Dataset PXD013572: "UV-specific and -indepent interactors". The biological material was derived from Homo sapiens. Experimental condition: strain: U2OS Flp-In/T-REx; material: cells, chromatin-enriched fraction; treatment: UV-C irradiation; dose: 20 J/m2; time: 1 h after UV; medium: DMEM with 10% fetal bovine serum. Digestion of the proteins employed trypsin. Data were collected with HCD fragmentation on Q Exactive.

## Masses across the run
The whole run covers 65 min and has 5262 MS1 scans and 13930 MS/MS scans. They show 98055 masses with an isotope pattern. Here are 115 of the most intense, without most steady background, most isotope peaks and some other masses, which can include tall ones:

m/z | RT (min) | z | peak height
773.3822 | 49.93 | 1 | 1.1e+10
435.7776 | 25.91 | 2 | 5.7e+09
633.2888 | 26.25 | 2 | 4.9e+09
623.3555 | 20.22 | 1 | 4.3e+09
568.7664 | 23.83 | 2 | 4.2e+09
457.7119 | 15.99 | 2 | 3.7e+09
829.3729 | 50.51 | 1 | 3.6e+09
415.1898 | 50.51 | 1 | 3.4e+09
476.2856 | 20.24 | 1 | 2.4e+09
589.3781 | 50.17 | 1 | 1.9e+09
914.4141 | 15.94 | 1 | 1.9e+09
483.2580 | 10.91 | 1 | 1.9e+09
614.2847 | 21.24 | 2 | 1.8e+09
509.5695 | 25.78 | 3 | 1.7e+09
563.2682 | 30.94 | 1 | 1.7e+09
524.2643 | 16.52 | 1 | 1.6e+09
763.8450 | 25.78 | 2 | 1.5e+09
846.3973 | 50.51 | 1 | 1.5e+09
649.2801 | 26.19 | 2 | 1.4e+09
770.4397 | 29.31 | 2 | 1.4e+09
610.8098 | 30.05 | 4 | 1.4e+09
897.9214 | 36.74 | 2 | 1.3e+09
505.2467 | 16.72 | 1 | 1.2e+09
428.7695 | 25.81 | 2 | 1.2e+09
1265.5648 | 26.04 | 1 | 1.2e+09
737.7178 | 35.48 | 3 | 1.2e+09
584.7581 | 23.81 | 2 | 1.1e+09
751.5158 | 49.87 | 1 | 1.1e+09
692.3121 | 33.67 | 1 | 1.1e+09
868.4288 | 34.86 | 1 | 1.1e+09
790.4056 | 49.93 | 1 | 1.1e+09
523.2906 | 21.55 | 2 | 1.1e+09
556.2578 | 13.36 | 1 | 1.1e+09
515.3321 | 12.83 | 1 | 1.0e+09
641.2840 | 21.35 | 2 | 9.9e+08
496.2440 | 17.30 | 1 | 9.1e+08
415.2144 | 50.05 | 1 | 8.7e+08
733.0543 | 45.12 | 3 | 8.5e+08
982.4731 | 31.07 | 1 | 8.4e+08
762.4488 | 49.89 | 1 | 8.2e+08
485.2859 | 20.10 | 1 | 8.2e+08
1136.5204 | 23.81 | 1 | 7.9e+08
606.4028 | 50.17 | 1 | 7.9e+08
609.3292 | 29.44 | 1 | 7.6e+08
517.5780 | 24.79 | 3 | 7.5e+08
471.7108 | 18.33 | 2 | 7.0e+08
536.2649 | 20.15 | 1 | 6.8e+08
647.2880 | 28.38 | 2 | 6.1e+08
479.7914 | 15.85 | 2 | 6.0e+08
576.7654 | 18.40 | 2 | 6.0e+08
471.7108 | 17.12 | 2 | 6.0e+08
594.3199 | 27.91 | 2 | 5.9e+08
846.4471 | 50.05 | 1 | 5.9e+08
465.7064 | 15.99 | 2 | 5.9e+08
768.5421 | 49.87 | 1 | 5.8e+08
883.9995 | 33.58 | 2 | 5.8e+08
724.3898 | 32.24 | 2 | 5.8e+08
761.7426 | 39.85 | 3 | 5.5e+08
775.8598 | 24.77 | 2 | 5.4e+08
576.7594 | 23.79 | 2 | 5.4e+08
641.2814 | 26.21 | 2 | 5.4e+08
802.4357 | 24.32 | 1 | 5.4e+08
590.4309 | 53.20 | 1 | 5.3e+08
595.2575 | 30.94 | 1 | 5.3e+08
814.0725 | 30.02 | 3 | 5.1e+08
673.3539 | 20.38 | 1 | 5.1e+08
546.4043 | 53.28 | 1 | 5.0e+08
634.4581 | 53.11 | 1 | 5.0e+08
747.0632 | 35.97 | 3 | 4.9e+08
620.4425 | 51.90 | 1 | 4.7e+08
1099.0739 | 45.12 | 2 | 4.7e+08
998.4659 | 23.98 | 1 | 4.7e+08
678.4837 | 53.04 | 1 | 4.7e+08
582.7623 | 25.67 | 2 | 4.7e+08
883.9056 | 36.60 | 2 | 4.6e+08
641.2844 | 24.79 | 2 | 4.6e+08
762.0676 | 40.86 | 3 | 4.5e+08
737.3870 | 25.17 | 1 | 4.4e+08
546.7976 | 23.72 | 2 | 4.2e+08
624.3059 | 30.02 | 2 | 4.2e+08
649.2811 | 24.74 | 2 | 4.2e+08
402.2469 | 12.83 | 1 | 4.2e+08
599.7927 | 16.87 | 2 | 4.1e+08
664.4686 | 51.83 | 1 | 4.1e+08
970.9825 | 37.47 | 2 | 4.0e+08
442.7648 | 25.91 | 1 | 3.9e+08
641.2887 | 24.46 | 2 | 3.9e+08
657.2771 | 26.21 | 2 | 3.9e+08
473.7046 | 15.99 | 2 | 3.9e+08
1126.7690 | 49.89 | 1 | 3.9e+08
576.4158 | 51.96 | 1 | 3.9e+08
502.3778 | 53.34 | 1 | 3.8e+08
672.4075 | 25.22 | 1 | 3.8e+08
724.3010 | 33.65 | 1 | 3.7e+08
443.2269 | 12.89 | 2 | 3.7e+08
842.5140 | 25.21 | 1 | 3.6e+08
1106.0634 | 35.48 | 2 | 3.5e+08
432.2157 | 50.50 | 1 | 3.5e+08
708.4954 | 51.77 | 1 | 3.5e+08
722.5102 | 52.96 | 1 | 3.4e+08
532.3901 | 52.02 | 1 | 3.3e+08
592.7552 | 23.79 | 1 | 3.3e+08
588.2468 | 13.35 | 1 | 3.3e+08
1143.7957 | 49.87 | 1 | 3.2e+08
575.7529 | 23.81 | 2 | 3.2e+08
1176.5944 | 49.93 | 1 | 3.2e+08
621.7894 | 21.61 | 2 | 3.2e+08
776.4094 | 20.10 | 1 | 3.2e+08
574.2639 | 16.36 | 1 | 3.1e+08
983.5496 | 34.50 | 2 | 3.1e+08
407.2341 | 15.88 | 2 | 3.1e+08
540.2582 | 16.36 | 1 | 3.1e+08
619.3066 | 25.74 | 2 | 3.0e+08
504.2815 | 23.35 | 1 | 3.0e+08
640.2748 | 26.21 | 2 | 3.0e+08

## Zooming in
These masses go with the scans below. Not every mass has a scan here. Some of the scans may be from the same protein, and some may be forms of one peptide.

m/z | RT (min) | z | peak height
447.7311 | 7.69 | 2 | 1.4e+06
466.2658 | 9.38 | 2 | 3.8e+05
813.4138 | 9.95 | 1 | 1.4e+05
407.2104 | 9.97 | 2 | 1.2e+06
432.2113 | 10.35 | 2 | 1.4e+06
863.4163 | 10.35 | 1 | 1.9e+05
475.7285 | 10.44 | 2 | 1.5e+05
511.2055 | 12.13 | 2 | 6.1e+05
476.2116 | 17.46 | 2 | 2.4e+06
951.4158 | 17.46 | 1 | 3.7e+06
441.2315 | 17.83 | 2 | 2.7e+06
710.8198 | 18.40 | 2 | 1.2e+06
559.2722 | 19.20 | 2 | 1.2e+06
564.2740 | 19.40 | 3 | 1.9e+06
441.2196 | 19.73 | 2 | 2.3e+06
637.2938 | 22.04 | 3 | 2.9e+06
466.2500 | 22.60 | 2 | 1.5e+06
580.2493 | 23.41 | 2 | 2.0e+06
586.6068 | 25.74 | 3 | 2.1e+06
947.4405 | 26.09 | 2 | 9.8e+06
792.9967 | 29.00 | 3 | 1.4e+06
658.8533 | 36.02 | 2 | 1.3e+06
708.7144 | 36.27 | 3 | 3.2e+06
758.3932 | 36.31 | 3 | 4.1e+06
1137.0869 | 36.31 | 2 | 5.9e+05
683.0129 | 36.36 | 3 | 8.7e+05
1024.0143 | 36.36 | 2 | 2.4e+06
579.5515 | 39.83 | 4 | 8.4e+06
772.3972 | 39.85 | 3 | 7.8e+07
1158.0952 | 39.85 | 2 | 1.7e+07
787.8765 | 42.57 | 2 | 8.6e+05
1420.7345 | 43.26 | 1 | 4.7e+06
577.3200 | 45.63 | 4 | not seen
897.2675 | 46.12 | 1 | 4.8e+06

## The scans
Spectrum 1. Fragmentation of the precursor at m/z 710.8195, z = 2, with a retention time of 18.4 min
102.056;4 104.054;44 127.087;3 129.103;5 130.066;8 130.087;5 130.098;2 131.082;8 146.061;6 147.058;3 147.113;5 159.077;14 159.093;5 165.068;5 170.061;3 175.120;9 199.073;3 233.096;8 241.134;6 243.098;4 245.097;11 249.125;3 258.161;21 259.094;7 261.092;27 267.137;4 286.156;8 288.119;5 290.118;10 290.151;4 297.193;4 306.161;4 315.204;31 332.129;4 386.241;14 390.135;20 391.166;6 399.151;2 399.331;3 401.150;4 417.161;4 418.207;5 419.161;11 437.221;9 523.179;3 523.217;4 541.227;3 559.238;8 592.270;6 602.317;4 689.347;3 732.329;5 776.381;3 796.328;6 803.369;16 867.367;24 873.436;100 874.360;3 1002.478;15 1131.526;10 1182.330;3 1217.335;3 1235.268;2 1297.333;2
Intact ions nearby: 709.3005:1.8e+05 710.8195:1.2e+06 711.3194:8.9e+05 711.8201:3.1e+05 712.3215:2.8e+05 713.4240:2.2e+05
Peak labels: 147.113: y1+ +K | 315.204: y3+ +PA | 386.241: y4+ +A | 602.317: y6+ +SE | 689.347: y7+ +S | 776.381: y8+ +S | 873.436: y9+ +P | 437.221: y9++ | 1002.478: y10+ +E | 1131.526: y11+ +E | 159.077: b2+ +SA | 290.118: b3+ +M | 419.161: b4+ +E | 129.103: y1-H2O+ | 130.087: y1-NH3+ | 297.193: y3-H2O+ | 401.150: b4-H2O+ | 131.082: a2+ | 391.166: a4+ | 233.096: internal ME-CO | 259.094: internal EE | 261.092: internal ME | 288.119: internal SEA | 332.129: internal AME | 390.135: internal MEE | 559.238: internal PSSSEA | 102.056: imm. E | 104.054: imm. M
Leading candidate: SAMEEPSSSEAPAK - very high
From: Pleckstrin homology domain-containing family G member 3 (PLEKHG3, A1L390)

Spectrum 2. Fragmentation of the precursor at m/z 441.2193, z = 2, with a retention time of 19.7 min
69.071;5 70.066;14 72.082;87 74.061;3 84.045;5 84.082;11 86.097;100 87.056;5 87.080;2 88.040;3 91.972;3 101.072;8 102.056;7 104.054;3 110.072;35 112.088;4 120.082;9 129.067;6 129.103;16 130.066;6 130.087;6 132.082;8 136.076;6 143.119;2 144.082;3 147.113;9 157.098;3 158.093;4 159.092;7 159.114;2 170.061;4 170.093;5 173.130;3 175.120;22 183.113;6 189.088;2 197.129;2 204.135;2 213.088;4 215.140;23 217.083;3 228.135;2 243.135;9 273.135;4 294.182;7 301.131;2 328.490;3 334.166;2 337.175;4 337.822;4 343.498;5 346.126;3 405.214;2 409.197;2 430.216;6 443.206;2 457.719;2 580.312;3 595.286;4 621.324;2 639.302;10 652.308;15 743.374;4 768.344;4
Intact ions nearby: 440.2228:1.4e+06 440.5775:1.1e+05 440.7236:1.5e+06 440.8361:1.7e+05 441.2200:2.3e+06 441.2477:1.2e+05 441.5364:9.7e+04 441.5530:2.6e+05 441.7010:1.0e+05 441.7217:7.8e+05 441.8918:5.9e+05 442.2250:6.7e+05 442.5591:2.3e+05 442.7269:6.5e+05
Peak labels: 147.113: y1+ +K | 294.182: y2+ +F | 639.302: y5+ +EES | 768.344: y6+ +E | 243.135: b2+ +LE | 129.103: y1-H2O+ | 130.087: y1-NH3+ | 215.140: a2+ | 346.126: internal EES | 84.045: imm. E-H2O | 84.082: imm. K-NH3 | 86.097: imm. L/I | 102.056: imm. E | 120.082: imm. F
Leading candidate: LEEESFK - very low or IESEEFK - very low
The evidence is split between these peptides.

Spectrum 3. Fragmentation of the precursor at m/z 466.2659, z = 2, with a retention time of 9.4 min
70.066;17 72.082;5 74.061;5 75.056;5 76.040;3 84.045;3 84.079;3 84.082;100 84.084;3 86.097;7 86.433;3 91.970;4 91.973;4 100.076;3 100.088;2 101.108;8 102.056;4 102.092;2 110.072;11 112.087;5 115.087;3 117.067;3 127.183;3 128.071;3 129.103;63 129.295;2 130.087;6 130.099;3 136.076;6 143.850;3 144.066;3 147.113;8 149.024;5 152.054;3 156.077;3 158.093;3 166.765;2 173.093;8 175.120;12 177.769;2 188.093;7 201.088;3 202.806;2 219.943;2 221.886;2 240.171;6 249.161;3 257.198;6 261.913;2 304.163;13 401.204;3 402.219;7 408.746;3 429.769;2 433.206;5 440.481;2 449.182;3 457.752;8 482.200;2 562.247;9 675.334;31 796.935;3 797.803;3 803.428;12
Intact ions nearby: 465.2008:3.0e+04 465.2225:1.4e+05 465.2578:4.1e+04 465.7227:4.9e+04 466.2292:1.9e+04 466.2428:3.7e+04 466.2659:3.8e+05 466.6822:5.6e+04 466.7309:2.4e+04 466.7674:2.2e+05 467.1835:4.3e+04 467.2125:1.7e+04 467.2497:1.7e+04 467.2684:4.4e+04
Peak labels: 175.120: y1+ +R | 304.163: y2+ +E | 433.206: y3+ +E | 562.247: y4+ +E | 675.334: y5+ +L | 803.428: y6+ +K | 402.219: y6++ | 257.198: b2+ +KK | 158.093: y1-NH3+ | 240.171: b2-NH3+ | 101.108: a1+ | 457.752: precursor-NH3++ | 84.045: imm. E-H2O | 84.082: imm. K-NH3 | 86.097: imm. L/I | 102.056: imm. E | 112.087: imm. R-NH3
Leading candidate: KKLEEER - high or KKIEEER - very low
I/L variants: identical fragment masses.
From: Splicing factor 1 (SF1, Q15637) (or a close relative)

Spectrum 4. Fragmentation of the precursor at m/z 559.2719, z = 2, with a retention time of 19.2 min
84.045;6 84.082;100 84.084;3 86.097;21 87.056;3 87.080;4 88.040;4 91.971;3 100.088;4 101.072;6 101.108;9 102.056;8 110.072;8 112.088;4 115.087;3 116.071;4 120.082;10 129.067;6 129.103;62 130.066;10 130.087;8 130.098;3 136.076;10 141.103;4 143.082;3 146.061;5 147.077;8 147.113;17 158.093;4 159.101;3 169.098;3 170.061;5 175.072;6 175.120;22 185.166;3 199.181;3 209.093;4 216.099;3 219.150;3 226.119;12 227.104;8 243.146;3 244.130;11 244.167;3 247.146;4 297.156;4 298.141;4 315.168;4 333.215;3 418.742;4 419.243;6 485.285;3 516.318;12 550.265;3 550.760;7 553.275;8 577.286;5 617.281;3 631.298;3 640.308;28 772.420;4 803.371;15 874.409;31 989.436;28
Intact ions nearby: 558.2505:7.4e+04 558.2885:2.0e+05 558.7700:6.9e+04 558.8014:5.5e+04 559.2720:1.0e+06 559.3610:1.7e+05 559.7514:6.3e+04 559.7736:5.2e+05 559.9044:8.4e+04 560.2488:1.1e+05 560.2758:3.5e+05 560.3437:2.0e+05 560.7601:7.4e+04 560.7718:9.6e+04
Peak labels: 175.120: y1+ +R | 553.275: y5+ | 640.308: y6+ +S | 803.371: y7+ +Y | 874.409: y8+ +A | 989.436: y9+ +D | 244.130: b2+ +KD | 315.168: b3+ +A | 158.093: y1-NH3+ | 226.119: b2-H2O+ | 227.104: b2-NH3+ | 297.156: b3-H2O+ | 298.141: b3-NH3+ | 101.108: a1+ | 550.265: precursor-H2O++ | 550.760: precursor-NH3++ | 84.082: imm. K-NH3 | 88.040: imm. D | 112.088: imm. R-NH3 | 120.082: imm. F | 136.076: imm. Y
Leading candidate: KDAYSSFGSR - very high
From: ATP-dependent RNA helicase DDX3X (DDX3X, O00571) (or a close relative)

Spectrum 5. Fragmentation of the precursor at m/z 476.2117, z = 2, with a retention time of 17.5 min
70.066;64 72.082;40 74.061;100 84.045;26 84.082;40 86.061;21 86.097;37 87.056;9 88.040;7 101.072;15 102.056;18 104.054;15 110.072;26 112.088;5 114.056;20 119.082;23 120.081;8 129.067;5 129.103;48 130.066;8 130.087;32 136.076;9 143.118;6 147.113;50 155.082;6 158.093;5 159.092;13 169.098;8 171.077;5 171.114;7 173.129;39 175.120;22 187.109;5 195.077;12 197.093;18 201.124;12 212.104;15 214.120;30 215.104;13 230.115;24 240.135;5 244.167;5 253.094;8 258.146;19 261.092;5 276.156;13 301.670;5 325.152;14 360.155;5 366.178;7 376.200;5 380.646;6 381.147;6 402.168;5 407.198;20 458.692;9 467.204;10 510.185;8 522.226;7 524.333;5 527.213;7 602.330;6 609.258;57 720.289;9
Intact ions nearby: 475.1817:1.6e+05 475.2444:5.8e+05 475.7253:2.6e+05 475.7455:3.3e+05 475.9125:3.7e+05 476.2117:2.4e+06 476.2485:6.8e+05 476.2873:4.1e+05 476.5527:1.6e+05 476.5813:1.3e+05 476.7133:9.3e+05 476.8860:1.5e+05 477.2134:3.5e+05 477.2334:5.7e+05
Peak labels: 147.113: y1+ +K | 276.156: y2+ +E | 407.198: y3+ +M | 522.226: y4+ +D | 609.258: y5+ +S | 114.056: b1+ +[Acetyl]-A | 215.104: b2+ +T | 129.103: y1-H2O+ | 130.087: y1-NH3+ | 258.146: y2-H2O+ | 720.289: y6-NH3+ | 360.155: y6-H2O++ | 197.093: b2-H2O+ | 325.152: b3-H2O+ | 527.213: b5-H2O+ | 86.061: a1+ | 187.109: a2+ | 467.204: precursor-H2O++ | 74.061: imm. T | 84.045: imm. E-H2O | 84.082: imm. K-NH3 | 88.040: imm. D | 101.072: imm. Q | 102.056: imm. E | 104.054: imm. M
Leading candidate: [Acetyl]-ATQSDMEK - very high
From: EZH inhibitory protein (EZHIP, Q86X51)

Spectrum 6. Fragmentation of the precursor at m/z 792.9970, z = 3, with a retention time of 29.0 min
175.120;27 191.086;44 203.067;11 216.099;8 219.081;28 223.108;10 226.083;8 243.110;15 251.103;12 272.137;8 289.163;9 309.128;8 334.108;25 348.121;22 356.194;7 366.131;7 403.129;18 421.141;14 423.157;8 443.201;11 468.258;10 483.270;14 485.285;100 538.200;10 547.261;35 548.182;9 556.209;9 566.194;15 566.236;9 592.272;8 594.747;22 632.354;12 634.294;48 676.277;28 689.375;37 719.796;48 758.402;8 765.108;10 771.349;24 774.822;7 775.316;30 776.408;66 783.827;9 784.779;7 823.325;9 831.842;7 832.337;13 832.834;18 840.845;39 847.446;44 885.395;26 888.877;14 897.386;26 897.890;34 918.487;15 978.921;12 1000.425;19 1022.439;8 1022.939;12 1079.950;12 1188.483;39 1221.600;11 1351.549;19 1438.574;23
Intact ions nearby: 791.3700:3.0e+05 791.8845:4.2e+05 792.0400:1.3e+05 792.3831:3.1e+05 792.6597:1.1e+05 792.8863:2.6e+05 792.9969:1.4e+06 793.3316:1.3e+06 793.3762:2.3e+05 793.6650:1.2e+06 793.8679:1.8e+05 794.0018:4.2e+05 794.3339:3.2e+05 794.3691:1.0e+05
Peak labels: 175.120: y1+ +R | 547.261: y7+ | 634.294: y8+ +S | 771.349: y9+ +H | 885.395: y10+ +N | 443.201: y10++ | 1000.425: y11+ +D | 566.236: y12++ +M | 1188.483: y13+ +G | 594.747: y13++ | 1351.549: y14+ +Y | 676.277: y14++ | 1438.574: y15+ +S | 719.796: y15++ | 783.827: y16++ +Q | 840.845: y17++ +N | 897.386: y18++ +L | 978.921: y19++ +Y | 1022.439: y20++ +S | 1079.950: y21++ +D | 219.081: b2+ +SM | 334.108: b3+ +D | 421.141: b4+ +S | 774.822: y16-H2O++ | 775.316: y16-NH3++ | 831.842: y17-H2O++ | 832.337: y17-NH3++ | 888.877: y18-NH3++ | 403.129: b4-H2O+ | 566.194: b5-H2O+ | 191.086: a2+ | 203.067: internal DS | 216.099: internal QS | 223.108: internal SY-CO | 243.110: internal NQ | 251.103: internal SY | 348.121: internal DSY-H2O | 356.194: internal LNQ | 366.131: internal DSY | 832.834: y17-NH3++ 13C | 897.890: y18++ 13C | 1022.939: y20++ 13C
Leading candidate: SMDSYLNQSYGMDNHSGGGGGSR - very high
From: DBIRD complex subunit ZNF326 (ZNF326, Q5BKZ1)

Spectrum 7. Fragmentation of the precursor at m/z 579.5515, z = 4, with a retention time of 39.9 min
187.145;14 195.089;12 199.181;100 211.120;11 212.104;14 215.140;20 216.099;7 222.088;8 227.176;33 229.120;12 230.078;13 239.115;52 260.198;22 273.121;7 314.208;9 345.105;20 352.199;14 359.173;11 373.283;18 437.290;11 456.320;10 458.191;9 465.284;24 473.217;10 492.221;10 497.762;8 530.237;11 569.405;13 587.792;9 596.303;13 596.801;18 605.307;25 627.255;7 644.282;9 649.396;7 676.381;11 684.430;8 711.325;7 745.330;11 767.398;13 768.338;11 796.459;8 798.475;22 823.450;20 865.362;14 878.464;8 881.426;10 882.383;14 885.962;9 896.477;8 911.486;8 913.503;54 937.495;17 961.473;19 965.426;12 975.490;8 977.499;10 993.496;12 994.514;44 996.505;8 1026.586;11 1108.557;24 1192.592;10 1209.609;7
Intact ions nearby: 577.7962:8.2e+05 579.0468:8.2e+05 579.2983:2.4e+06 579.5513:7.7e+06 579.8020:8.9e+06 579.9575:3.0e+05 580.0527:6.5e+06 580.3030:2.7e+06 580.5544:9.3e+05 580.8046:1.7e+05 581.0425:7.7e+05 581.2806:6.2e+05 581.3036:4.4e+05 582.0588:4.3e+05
Peak labels: 260.198: y2+ +IK | 373.283: y3+ +L | 187.145: y3++ | 649.396: y5+ +IM[Dioxidation] | 878.464: y7+ +ND | 993.496: y8+ +D | 227.176: b2+ +II | 465.284: b4+ +TH | 676.381: b6+ +PN | 823.450: b7+ +F | 937.495: b8+ +N | 994.514: b9+ +G | 497.762: b9++ | 1108.557: b10+ +N | 1209.609: b11+ +T | 605.307: b11++ | 975.490: y8-H2O+ | 596.303: b11-H2O++ | 199.181: a2+ | 437.290: a4+ | 211.120: internal TH-CO | 212.104: internal PN | 215.140: internal IT | 216.099: internal NT | 229.120: internal LD | 230.078: internal DN | 239.115: internal TH | 273.121: internal GNT | 345.105: internal DND | 352.199: internal ITH | 359.173: internal PNF | 458.191: internal LDND | 473.217: internal PNFN | 530.237: internal PNFNG | 644.282: internal PNFNGN | 596.801: b11-H2O++ 13C
Leading candidate: IITHPNFNGNTLDNDIM[Dioxidation]LIK - high
From: Trypsin (P00761, Sus scrofa), a common contaminant

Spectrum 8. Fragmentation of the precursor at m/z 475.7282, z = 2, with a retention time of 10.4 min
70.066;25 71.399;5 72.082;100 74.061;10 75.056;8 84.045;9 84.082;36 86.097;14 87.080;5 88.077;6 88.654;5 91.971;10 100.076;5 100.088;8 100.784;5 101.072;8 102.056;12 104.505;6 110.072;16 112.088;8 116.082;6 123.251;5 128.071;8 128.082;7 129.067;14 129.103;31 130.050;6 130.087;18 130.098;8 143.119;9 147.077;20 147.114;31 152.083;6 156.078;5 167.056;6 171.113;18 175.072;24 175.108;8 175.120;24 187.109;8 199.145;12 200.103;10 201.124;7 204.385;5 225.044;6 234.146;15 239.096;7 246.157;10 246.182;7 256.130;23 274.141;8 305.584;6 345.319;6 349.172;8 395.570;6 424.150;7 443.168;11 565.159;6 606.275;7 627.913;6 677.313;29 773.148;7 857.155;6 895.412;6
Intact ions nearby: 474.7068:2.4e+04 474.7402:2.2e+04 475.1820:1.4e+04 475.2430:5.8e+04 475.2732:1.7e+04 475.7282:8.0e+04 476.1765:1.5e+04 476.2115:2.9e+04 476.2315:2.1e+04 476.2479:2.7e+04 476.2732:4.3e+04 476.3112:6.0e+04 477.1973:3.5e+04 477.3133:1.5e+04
Peak labels: 147.114: y1+ +K | 234.146: y2+ +S | 349.172: y3+ +D | 606.275: y5+ +QE | 677.313: y6+ +A | 175.072: b2+ +SS | 274.141: b3+ +V | 129.103: y1-H2O+ | 130.087: y1-NH3+ | 256.130: b3-H2O+ | 147.077: a2+ | 72.082: imm. V | 84.045: imm. E-H2O | 84.082: imm. K-NH3 | 101.072: imm. Q | 102.056: imm. E
Leading candidate: SSVAQEDSK - very high
From: Pleckstrin homology domain-containing family G member 3 (PLEKHG3, A1L390)

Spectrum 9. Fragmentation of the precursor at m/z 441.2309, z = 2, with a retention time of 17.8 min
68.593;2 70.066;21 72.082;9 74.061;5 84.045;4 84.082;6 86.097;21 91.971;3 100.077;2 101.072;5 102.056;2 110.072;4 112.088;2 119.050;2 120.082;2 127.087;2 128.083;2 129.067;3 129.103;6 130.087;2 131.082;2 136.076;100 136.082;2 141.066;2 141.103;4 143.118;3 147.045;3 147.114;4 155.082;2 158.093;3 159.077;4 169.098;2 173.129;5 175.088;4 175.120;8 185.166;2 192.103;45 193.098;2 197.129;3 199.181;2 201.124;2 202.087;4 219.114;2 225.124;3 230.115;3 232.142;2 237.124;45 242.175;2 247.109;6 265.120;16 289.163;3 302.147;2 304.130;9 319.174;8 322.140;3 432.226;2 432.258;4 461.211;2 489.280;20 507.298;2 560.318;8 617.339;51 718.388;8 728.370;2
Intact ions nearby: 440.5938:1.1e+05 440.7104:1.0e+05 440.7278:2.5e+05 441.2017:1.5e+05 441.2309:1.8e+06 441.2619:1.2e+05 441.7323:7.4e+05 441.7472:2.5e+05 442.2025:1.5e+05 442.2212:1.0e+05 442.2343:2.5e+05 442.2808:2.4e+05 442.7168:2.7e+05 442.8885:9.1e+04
Peak labels: 175.120: y1+ +R | 232.142: y2+ +G | 319.174: y3+ +S | 432.258: y4+ +L | 489.280: y5+ +G | 560.318: y6+ +A | 617.339: y7+ +G | 718.388: y8+ +T | 265.120: b2+ +YT | 322.140: b3+ +G | 158.093: y1-NH3+ | 302.147: y3-NH3+ | 247.109: b2-H2O+ | 304.130: b3-H2O+ | 237.124: a2+ | 432.226: precursor-H2O++ | 101.072: internal GA-CO | 129.067: internal GA | 131.082: internal TG-CO | 141.066: internal TG-H2O | 159.077: internal TG | 173.129: internal LS-CO | 201.124: internal LS | 230.115: internal TGA | 74.061: imm. T | 86.097: imm. L/I | 112.088: imm. R-NH3 | 136.076: imm. Y
Leading candidate: YTGAGLSGR - very high
From: Cleavage stimulation factor subunit 1 (CSTF1, Q05048)

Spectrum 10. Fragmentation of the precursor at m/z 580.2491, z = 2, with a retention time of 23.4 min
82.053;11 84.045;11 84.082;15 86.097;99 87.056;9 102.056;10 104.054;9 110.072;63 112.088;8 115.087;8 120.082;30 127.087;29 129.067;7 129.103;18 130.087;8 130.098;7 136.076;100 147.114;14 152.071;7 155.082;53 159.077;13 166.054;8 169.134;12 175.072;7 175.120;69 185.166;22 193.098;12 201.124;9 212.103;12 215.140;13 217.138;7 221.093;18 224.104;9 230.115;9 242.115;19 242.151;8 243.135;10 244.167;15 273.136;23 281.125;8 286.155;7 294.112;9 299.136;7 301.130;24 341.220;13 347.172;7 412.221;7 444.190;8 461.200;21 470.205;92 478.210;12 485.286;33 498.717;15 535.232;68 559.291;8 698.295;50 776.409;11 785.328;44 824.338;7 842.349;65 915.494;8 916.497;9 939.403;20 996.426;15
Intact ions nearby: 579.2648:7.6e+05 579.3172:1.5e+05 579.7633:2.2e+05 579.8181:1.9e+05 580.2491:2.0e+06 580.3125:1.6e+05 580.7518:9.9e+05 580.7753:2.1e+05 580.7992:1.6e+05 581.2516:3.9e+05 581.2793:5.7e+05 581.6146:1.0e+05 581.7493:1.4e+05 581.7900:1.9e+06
Peak labels: 175.120: y1+ +R | 478.210: y4+ +GMD | 535.232: y5+ +G | 698.295: y6+ +Y | 785.328: y7+ +S | 842.349: y8+ +G | 939.403: y9+ +P | 470.205: y9++ | 996.426: y10+ +G | 498.717: y10++ | 221.093: b2+ +YG | 824.338: y8-H2O+ | 461.200: y9-H2O++ | 444.190: b5-H2O+ | 193.098: a2+ | 127.087: internal GP-CO | 155.082: internal GP | 212.103: internal GPG | 224.104: internal PGS-H2O | 242.115: internal PGS | 299.136: internal GPGS | 104.054: imm. M | 112.088: imm. R-NH3 | 136.076: imm. Y
Leading candidate: YGPGSYGGMDR - very high
From: DBIRD complex subunit ZNF326 (ZNF326, Q5BKZ1)

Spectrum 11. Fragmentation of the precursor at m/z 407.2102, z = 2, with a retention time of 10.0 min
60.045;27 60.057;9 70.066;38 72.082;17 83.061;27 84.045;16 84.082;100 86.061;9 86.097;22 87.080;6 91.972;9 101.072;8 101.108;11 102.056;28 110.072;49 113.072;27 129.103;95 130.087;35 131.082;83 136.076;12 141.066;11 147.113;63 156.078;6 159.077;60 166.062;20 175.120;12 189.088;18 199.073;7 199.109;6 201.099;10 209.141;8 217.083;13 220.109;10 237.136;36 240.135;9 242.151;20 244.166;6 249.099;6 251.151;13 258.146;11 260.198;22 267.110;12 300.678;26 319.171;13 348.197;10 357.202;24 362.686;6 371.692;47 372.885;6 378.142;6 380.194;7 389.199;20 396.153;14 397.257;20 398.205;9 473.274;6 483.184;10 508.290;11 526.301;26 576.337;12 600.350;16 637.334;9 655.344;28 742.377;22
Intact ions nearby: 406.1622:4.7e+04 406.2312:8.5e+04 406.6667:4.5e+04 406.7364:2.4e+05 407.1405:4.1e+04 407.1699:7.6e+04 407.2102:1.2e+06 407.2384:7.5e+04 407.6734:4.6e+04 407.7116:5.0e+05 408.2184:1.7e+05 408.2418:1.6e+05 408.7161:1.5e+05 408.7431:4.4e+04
Peak labels: 147.113: y1+ +K | 260.198: y2+ +L | 397.257: y3+ +H | 526.301: y4+ +E | 655.344: y5+ +E | 742.377: y6+ +S | 371.692: y6++ | 159.077: b2+ +AS | 129.103: y1-H2O+ | 130.087: y1-NH3+ | 508.290: y4-H2O+ | 637.334: y5-H2O+ | 319.171: y5-H2O++ | 362.686: y6-H2O++ | 141.066: b2-H2O+ | 131.082: a2+ | 398.205: precursor-H2O++ | 378.142: internal EEH-H2O | 380.194: internal EHL | 396.153: internal EEH | 483.184: internal SEEH | 60.045: imm. S | 84.045: imm. E-H2O | 84.082: imm. K-NH3 | 86.097: imm. L/I | 101.108: imm. K | 102.056: imm. E | 110.072: imm. H
Leading candidate: ASEEHLK - very high
From: Nucleoside diphosphate kinase B (NME2, P22392) (or a close relative)

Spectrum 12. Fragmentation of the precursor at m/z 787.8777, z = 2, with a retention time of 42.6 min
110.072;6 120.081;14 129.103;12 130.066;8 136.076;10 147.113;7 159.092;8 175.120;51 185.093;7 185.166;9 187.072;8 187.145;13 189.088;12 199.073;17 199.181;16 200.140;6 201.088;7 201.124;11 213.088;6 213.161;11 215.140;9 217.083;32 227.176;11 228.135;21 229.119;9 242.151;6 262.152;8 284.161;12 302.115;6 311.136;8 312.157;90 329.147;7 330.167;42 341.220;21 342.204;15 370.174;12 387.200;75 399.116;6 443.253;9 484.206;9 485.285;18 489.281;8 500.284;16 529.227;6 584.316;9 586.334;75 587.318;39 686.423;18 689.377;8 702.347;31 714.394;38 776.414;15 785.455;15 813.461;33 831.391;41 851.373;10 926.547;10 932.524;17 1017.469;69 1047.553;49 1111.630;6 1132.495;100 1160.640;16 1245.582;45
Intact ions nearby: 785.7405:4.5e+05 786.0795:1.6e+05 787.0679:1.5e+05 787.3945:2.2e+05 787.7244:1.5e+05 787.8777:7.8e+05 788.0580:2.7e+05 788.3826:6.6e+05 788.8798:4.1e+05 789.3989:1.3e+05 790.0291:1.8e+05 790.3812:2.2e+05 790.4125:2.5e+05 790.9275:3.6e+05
Peak labels: 175.120: y1+ +R | 387.200: y3+ +PD | 500.284: y4+ +L | 587.318: y5+ +S | 702.347: y6+ +D | 831.391: y7+ +E | 1017.469: y8+ +W | 1132.495: y9+ +D | 1245.582: y10+ +L | 217.083: b2+ +DT | 330.167: b3+ +I | 443.253: b4+ +L | 370.174: y3-NH3+ | 199.073: b2-H2O+ | 312.157: b3-H2O+ | 189.088: a2+ | 185.093: internal PD-CO | 187.145: internal TI-CO | 199.181: internal IL-CO | 201.124: internal SL | 213.088: internal PD | 215.140: internal TI | 227.176: internal IL | 229.119: internal LD | 302.115: internal DW | 342.204: internal ILD | 159.092: imm. W
Leading candidate: DTILDWEDSLPDR - very high
From: NAD-dependent protein deacylase sirtuin-6 (SIRT6, Q8N6T7)

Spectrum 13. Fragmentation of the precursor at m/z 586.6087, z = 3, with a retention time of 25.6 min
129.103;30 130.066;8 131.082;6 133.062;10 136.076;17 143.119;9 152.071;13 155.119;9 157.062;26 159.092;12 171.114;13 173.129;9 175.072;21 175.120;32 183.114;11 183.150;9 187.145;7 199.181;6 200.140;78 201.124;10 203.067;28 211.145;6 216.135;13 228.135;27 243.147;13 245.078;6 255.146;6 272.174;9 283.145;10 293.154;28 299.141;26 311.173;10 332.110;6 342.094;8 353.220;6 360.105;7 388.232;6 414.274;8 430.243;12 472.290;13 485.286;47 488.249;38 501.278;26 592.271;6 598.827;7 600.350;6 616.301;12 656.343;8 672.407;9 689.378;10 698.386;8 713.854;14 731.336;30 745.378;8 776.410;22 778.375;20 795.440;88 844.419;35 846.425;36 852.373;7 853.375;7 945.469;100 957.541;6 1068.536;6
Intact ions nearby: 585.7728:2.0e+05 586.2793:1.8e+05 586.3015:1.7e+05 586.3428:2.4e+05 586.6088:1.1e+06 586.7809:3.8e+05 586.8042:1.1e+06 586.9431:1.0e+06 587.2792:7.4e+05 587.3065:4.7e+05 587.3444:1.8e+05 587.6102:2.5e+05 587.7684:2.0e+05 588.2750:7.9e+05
Peak labels: 175.120: y1+ +R | 488.249: y4+ +PSE | 293.154: y5++ +P | 698.386: y6+ +L | 795.440: y7+ +P | 598.827: y10++ +WSK | 656.343: y11++ +D | 713.854: y12++ +D | 778.375: y13++ +E | 203.067: b2+ +SD | 332.110: b3+ +E | 175.072: a2+ | 342.094: internal DED-H2O | 360.105: internal DED | 159.092: imm. W
Leading candidate: SDEDDWSKPLPPSER - very high
From: ATP-dependent RNA helicase DDX3X (DDX3X, O00571)

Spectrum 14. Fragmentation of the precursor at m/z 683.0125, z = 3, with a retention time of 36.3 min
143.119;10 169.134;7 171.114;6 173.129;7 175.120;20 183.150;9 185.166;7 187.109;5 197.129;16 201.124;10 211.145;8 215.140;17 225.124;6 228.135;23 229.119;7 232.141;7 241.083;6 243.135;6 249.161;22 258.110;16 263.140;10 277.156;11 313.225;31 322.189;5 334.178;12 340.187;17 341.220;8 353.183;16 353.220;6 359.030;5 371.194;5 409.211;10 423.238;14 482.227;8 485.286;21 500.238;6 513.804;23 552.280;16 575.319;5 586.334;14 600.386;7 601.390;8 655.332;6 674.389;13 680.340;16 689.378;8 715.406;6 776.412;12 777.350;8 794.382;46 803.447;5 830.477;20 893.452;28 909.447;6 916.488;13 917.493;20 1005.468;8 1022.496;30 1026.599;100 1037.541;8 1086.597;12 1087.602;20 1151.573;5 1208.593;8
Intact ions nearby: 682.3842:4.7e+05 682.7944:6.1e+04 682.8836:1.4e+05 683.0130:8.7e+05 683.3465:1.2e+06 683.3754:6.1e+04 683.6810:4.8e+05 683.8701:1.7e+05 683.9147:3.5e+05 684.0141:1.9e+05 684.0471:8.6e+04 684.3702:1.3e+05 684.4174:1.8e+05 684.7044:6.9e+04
Peak labels: 175.120: y1+ +R | 322.189: y2+ +F | 423.238: y3+ +T | 552.280: y4+ +E | 680.340: y5+ +Q | 794.382: y6+ +N | 893.452: y7+ +V | 1022.496: y8+ +E | 1208.593: y10+ +SV | 243.135: b2+ +EI | 371.194: b3+ +Q | 500.238: b4+ +E | 777.350: y6-NH3+ | 1005.468: y8-NH3+ | 225.124: b2-H2O+ | 353.183: b3-H2O+ | 482.227: b4-H2O+ | 215.140: a2+ | 340.187: internal EPL | 655.332: internal PLESVE
Leading candidate: EIQEPLESVEVNQETFR - very high
From: Nestin (NES, P48681)

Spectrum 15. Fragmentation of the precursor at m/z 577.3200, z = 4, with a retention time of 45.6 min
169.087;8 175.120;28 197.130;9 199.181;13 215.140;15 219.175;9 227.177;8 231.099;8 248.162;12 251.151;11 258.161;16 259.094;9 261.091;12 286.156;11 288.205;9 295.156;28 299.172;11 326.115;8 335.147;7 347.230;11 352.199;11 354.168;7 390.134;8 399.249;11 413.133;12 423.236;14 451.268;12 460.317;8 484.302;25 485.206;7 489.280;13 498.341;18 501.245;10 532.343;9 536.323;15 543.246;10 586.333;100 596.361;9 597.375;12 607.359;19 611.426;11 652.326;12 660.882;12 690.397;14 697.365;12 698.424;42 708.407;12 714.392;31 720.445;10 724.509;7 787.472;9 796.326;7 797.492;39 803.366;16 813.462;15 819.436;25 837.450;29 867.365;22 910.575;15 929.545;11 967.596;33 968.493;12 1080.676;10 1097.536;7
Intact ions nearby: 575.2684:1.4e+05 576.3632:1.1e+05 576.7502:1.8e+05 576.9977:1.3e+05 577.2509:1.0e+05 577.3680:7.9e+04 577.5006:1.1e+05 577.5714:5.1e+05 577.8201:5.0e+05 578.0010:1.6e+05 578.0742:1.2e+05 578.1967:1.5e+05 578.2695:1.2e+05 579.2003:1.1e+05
Peak labels: 248.162: y2+ +TK | 347.230: y3+ +V | 460.317: y4+ +L | 597.375: y5+ +H | 698.424: y6+ +T | 797.492: y7+ +V | 399.249: y7++ | 910.575: y8+ +L | 967.596: y9+ +G | 484.302: y9++ | 1080.676: y10+ +L | 423.236: b4+ | 536.323: b5+ +L | 607.359: b6+ +A | 708.407: b7+ +T | 837.450: b8+ +E | 968.493: b9+ +M | 1097.536: b10+ +E | 596.361: y11-H2O++ | 660.882: y12-H2O++ | 690.397: b7-H2O+ | 819.436: b8-H2O+ | 352.199: internal THL | 390.134: internal EME | 451.268: internal LVTH
Leading candidate: TALHLATEMEELGLVTHLVTK - very high
From: Nuclear factor NF-kappa-B p100 subunit (NFKB2, Q00653)

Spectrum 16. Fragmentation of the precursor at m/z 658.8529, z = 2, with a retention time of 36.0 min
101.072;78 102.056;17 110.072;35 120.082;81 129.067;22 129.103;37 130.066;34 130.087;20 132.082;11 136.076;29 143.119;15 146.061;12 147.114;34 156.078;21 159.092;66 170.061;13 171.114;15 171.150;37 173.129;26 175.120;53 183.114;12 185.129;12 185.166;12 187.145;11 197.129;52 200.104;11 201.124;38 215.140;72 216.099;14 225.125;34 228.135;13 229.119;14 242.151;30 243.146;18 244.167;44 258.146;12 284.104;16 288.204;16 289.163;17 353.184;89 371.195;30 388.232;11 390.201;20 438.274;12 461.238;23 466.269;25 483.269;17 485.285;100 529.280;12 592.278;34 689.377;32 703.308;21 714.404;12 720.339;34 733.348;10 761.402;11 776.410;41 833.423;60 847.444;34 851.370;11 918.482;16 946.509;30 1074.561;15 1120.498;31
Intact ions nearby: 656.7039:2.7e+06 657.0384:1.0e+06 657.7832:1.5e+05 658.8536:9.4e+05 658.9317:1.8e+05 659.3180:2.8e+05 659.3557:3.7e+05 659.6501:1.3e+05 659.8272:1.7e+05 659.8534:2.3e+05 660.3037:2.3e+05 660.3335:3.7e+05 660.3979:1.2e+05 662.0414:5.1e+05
Peak labels: 147.114: y1+ +K | 390.201: y3+ +NE | 461.238: y4+ +A | 592.278: y5+ +M | 720.339: y6+ +Q | 833.423: y7+ +L | 946.509: y8+ +L | 1074.561: y9+ +Q | 371.195: b3+ +EIQ | 129.103: y1-H2O+ | 130.087: y1-NH3+ | 258.146: y2-H2O+ | 703.308: y6-NH3+ | 225.125: b2-H2O+ | 353.184: b3-H2O+ | 466.269: b4-H2O+ | 102.056: a1+ | 215.140: a2+ | 101.072: imm. Q
Leading candidate: EIQLLQMANEK - very high
From: TBC1 domain family member 24 (TBC1D24, Q9ULP9)

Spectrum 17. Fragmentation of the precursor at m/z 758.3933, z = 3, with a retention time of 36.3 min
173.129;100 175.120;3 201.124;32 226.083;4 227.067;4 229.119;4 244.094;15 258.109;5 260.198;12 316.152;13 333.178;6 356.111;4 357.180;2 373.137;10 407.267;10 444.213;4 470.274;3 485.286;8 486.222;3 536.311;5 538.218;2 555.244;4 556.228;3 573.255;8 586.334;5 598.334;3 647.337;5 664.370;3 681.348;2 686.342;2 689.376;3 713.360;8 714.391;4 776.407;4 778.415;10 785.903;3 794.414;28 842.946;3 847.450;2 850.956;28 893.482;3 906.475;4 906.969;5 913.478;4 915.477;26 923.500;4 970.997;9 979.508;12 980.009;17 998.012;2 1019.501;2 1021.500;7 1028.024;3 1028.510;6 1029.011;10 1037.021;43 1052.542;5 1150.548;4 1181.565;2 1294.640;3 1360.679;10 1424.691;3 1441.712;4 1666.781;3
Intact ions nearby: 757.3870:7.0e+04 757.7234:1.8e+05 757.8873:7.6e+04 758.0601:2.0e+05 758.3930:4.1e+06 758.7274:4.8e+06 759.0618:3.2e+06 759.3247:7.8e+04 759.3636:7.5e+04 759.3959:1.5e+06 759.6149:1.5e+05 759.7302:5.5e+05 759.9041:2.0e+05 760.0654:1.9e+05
Peak labels: 260.198: y2+ +LK | 407.267: y3+ +F | 536.311: y4+ +E | 664.370: y5+ +Q | 778.415: y6+ +N | 1021.500: y8+ +NE | 1150.548: y9+ +E | 1360.679: y11+ +PL | 794.414: y13++ +AR | 850.956: y14++ +I | 915.477: y15++ +E | 979.508: y16++ +Q | 1037.021: y17++ +D | 201.124: b2+ +SL | 316.152: b3+ +D | 444.213: b4+ +Q | 573.255: b5+ +E | 686.342: b6+ +I | 913.478: b8+ +AR | 647.337: y5-NH3+ | 785.903: y13-NH3++ | 906.475: y15-H2O++ | 906.969: y15-NH3++ | 970.997: y16-NH3++ | 1028.024: y17-H2O++ | 1028.510: y17-NH3++ | 555.244: b5-H2O+ | 556.228: b5-NH3+ | 173.129: a2+ | 229.119: internal LD | 244.094: internal DQ | 258.109: internal QE | 357.180: internal LDQ | 373.137: internal DQE | 470.274: internal EIAR | 486.222: internal LDQE | 980.009: y16++ 13C | 1029.011: y17-NH3++ 13C
Leading candidate: SLDQEIARPLENENQEFLK - very high
From: Nestin (NES, P48681)

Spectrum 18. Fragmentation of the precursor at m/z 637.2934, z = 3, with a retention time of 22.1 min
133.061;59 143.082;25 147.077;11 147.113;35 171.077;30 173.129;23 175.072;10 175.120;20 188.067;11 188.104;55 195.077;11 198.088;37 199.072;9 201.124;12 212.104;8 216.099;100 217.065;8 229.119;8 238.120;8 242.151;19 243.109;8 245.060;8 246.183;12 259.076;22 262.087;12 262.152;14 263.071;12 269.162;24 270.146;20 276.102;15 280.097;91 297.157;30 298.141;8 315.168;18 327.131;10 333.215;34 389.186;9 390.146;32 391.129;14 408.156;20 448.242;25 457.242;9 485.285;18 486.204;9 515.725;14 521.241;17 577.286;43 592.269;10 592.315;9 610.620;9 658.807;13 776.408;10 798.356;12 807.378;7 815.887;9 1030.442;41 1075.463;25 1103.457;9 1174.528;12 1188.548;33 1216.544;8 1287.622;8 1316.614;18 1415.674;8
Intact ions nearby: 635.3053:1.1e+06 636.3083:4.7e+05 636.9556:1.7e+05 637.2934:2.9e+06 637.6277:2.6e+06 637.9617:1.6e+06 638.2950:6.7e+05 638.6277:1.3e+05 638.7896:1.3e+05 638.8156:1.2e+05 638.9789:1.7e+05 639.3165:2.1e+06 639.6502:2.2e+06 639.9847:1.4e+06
Peak labels: none made
Leading candidate: unidentified

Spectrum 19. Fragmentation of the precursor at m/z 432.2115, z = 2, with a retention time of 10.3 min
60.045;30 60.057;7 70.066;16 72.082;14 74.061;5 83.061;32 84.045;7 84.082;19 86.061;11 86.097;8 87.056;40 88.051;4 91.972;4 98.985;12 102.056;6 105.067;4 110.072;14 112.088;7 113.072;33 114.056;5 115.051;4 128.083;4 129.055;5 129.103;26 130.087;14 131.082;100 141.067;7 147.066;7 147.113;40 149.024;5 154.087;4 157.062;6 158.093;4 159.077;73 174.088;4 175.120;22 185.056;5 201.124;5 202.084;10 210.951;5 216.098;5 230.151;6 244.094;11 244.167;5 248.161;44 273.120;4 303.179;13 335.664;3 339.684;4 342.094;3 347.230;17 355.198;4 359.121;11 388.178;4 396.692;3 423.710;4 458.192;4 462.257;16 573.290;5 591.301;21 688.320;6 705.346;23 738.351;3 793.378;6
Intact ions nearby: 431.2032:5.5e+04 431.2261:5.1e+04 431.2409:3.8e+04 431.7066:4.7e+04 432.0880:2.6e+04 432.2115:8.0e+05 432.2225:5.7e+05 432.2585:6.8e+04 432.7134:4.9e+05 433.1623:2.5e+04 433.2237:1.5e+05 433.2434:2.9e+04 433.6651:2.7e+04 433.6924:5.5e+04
Peak labels: 147.113: y1+ +K | 248.161: y2+ +T | 347.230: y3+ +V | 462.257: y4+ +D | 591.301: y5+ +E | 705.346: y6+ +N | 396.692: y7++ +S | 159.077: b2+ +AS | 273.120: b3+ +N | 129.103: y1-H2O+ | 130.087: y1-NH3+ | 230.151: y2-H2O+ | 573.290: y5-H2O+ | 688.320: y6-NH3+ | 388.178: y7-NH3++ | 141.067: b2-H2O+ | 131.082: a2+ | 174.088: internal SN-CO | 201.124: internal VT | 202.084: internal SN | 216.098: internal NE-CO | 244.094: internal NE | 359.121: internal NED | 458.192: internal NEDV | 60.045: imm. S | 72.082: imm. V | 74.061: imm. T | 84.045: imm. E-H2O | 84.082: imm. K-NH3 | 87.056: imm. N | 102.056: imm. E
Leading candidate: ASNEDVTK - very high
From: PC4 and SFRS1-interacting protein (PSIP1, O75475)

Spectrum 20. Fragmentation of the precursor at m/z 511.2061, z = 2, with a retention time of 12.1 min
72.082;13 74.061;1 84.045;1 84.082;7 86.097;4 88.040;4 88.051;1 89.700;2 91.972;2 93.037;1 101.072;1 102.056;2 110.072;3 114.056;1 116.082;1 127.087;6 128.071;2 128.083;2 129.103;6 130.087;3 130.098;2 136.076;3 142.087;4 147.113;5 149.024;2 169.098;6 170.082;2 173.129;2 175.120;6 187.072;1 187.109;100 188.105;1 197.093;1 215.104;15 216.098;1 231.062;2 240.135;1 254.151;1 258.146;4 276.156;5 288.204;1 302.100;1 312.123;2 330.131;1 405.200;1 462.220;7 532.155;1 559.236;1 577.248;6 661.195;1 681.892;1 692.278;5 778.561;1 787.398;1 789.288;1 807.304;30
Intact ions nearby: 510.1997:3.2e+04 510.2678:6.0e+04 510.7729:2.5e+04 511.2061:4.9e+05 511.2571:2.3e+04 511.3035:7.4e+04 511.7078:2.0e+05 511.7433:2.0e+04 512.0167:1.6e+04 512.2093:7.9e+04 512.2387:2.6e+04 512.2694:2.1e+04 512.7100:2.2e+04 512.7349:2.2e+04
Peak labels: 147.113: y1+ +K | 276.156: y2+ +E | 405.200: y3+ +E | 462.220: y4+ +G | 577.248: y5+ +D | 692.278: y6+ +D | 807.304: y7+ +D | 215.104: b2+ +DV | 330.131: b3+ +D | 129.103: y1-H2O+ | 130.087: y1-NH3+ | 258.146: y2-H2O+ | 559.236: y5-H2O+ | 789.288: y7-H2O+ | 197.093: b2-H2O+ | 312.123: b3-H2O+ | 88.040: a1+ | 187.109: a2+ | 187.072: internal GE | 231.062: internal DD | 302.100: internal DGE | 72.082: imm. V | 84.045: imm. E-H2O | 84.082: imm. K-NH3 | 102.056: imm. E
Leading candidate: DVDDDGEEK - very high
From: ATP-binding cassette sub-family F member 1 (ABCF1, Q8NE71)

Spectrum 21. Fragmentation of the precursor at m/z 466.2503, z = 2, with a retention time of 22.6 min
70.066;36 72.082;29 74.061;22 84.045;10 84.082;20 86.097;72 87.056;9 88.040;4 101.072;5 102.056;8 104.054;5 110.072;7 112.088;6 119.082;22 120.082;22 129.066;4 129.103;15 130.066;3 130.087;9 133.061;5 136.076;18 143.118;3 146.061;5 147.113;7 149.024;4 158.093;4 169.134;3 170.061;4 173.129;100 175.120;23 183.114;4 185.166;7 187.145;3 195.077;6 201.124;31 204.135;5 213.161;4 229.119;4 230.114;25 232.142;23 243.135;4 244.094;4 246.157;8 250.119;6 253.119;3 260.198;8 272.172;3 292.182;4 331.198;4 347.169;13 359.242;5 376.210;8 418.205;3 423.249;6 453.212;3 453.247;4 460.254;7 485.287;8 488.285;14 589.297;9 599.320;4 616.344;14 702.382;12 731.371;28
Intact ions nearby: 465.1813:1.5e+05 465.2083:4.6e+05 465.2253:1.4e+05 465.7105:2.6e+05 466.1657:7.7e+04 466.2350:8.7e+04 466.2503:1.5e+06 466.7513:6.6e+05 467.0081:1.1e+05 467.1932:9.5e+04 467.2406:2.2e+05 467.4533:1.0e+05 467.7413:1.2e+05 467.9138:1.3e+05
Peak labels: 175.120: y1+ +R | 246.157: y2+ +A | 359.242: y3+ +I | 488.285: y4+ +E | 616.344: y5+ +Q | 731.371: y6+ +D | 201.124: b2+ +SL | 158.093: y1-NH3+ | 599.320: y5-NH3+ | 183.114: b2-H2O+ | 173.129: a2+ | 84.045: imm. E-H2O | 86.097: imm. L/I | 88.040: imm. D | 101.072: imm. Q | 102.056: imm. E | 112.088: imm. R-NH3
Leading candidate: SLDQEIAR - very high
From: Nestin (NES, P48681)

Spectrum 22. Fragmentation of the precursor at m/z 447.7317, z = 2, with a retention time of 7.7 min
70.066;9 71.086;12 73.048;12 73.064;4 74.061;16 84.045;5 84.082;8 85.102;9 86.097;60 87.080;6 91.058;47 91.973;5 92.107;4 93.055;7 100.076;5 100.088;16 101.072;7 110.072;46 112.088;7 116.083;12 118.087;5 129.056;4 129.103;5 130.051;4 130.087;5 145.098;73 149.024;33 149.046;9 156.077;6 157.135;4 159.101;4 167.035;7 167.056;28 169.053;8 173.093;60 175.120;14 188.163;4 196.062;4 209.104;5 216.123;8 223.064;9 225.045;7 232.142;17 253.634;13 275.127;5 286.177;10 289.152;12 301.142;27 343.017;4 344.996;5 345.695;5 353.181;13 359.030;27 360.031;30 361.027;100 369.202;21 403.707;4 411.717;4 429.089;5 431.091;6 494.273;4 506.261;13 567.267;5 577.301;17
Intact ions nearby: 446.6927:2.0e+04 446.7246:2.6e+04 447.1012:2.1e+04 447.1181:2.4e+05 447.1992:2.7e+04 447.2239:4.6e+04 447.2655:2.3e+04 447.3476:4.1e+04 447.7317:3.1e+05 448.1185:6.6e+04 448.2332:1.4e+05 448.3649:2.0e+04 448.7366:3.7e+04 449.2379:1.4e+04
Peak labels: none made
Leading candidate: unidentified

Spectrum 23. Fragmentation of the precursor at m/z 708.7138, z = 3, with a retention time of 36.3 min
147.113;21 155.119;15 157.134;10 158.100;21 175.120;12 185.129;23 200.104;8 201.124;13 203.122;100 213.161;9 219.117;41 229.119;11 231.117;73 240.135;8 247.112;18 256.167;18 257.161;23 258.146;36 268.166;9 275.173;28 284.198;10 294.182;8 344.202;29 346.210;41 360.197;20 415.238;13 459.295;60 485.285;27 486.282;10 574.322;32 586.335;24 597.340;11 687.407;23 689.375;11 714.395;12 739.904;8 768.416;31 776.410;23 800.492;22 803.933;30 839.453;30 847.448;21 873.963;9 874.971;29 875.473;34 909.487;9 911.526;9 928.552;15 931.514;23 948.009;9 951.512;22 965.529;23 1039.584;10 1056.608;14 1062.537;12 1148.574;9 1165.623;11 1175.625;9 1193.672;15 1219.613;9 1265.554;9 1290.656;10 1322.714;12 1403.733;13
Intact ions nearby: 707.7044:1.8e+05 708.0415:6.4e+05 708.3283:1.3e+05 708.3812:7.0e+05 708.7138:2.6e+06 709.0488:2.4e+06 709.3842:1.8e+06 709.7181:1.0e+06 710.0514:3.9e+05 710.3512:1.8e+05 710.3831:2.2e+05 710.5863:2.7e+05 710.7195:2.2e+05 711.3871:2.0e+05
Peak labels: none made
Leading candidate: unassigned

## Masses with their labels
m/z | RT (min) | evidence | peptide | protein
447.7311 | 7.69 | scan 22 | not assigned | -
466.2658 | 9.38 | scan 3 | KKLEEER | SF1 (or a close relative)
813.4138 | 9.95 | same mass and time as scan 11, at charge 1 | ASEEHLK | NME2 (or a close relative)
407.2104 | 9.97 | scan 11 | ASEEHLK | NME2 (or a close relative)
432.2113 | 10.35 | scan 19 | ASNEDVTK | PSIP1
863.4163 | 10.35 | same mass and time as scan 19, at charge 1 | ASNEDVTK | PSIP1
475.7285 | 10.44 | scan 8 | SSVAQEDSK | PLEKHG3
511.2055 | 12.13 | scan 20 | DVDDDGEEK | ABCF1
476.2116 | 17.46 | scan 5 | [Acetyl]-ATQSDMEK | EZHIP
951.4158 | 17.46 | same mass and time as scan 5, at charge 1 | [Acetyl]-ATQSDMEK | EZHIP
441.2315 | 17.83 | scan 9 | YTGAGLSGR | CSTF1
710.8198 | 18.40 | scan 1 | SAMEEPSSSEAPAK | PLEKHG3
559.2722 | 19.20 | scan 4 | KDAYSSFGSR | DDX3X (or a close relative)
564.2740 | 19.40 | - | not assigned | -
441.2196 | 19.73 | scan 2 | LEEESFK (only a guess) | -
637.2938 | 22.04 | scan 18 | not assigned | -
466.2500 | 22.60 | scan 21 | SLDQEIAR | NES
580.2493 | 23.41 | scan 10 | YGPGSYGGMDR | ZNF326
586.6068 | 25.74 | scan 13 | SDEDDWSKPLPPSER | DDX3X
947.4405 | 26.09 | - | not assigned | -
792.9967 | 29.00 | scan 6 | SMDSYLNQSYGMDNHSGGGGGSR | ZNF326
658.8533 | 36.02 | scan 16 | EIQLLQMANEK | TBC1D24
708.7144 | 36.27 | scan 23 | not assigned | -
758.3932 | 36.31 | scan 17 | SLDQEIARPLENENQEFLK | NES
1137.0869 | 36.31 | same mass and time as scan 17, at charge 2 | SLDQEIARPLENENQEFLK | NES
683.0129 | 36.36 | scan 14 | EIQEPLESVEVNQETFR | NES
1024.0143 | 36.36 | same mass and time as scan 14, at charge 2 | EIQEPLESVEVNQETFR | NES
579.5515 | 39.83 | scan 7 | IITHPNFNGNTLDNDIM[Dioxidation]LIK | Trypsin (P00761) of Sus scrofa, a contaminant
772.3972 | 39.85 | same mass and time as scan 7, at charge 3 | IITHPNFNGNTLDNDIM[Dioxidation]LIK | Trypsin (P00761) of Sus scrofa, a contaminant
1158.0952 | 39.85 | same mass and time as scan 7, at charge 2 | IITHPNFNGNTLDNDIM[Dioxidation]LIK | Trypsin (P00761) of Sus scrofa, a contaminant
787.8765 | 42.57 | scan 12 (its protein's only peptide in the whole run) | DTILDWEDSLPDR | SIRT6 (rests on one peptide)
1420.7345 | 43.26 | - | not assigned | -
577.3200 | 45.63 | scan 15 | TALHLATEMEELGLVTHLVTK | NFKB2
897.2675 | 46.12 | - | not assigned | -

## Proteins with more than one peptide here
- Scans 1 and 8: 2 peptides of Pleckstrin homology domain-containing family G member 3 (PLEKHG3, A1L390). These scans cover residues 34-47 and 617-625 of its 1219 residues.
- Scans 4 and 13: 2 peptides of ATP-dependent RNA helicase DDX3X (DDX3X, O00571). These scans cover residues 66-75 and 131-145 of its 662 residues. 1 of the peptides could also come from a close relative.
- Scans 6 and 10: 2 peptides of DBIRD complex subunit ZNF326 (ZNF326, Q5BKZ1). These scans cover residues 26-36 and 48-70 of its 582 residues.
- Scans 14, 17 and 21: 3 peptides of Nestin (NES, P48681). These scans cover residues 790-808 and 866-882 of its 1621 residues.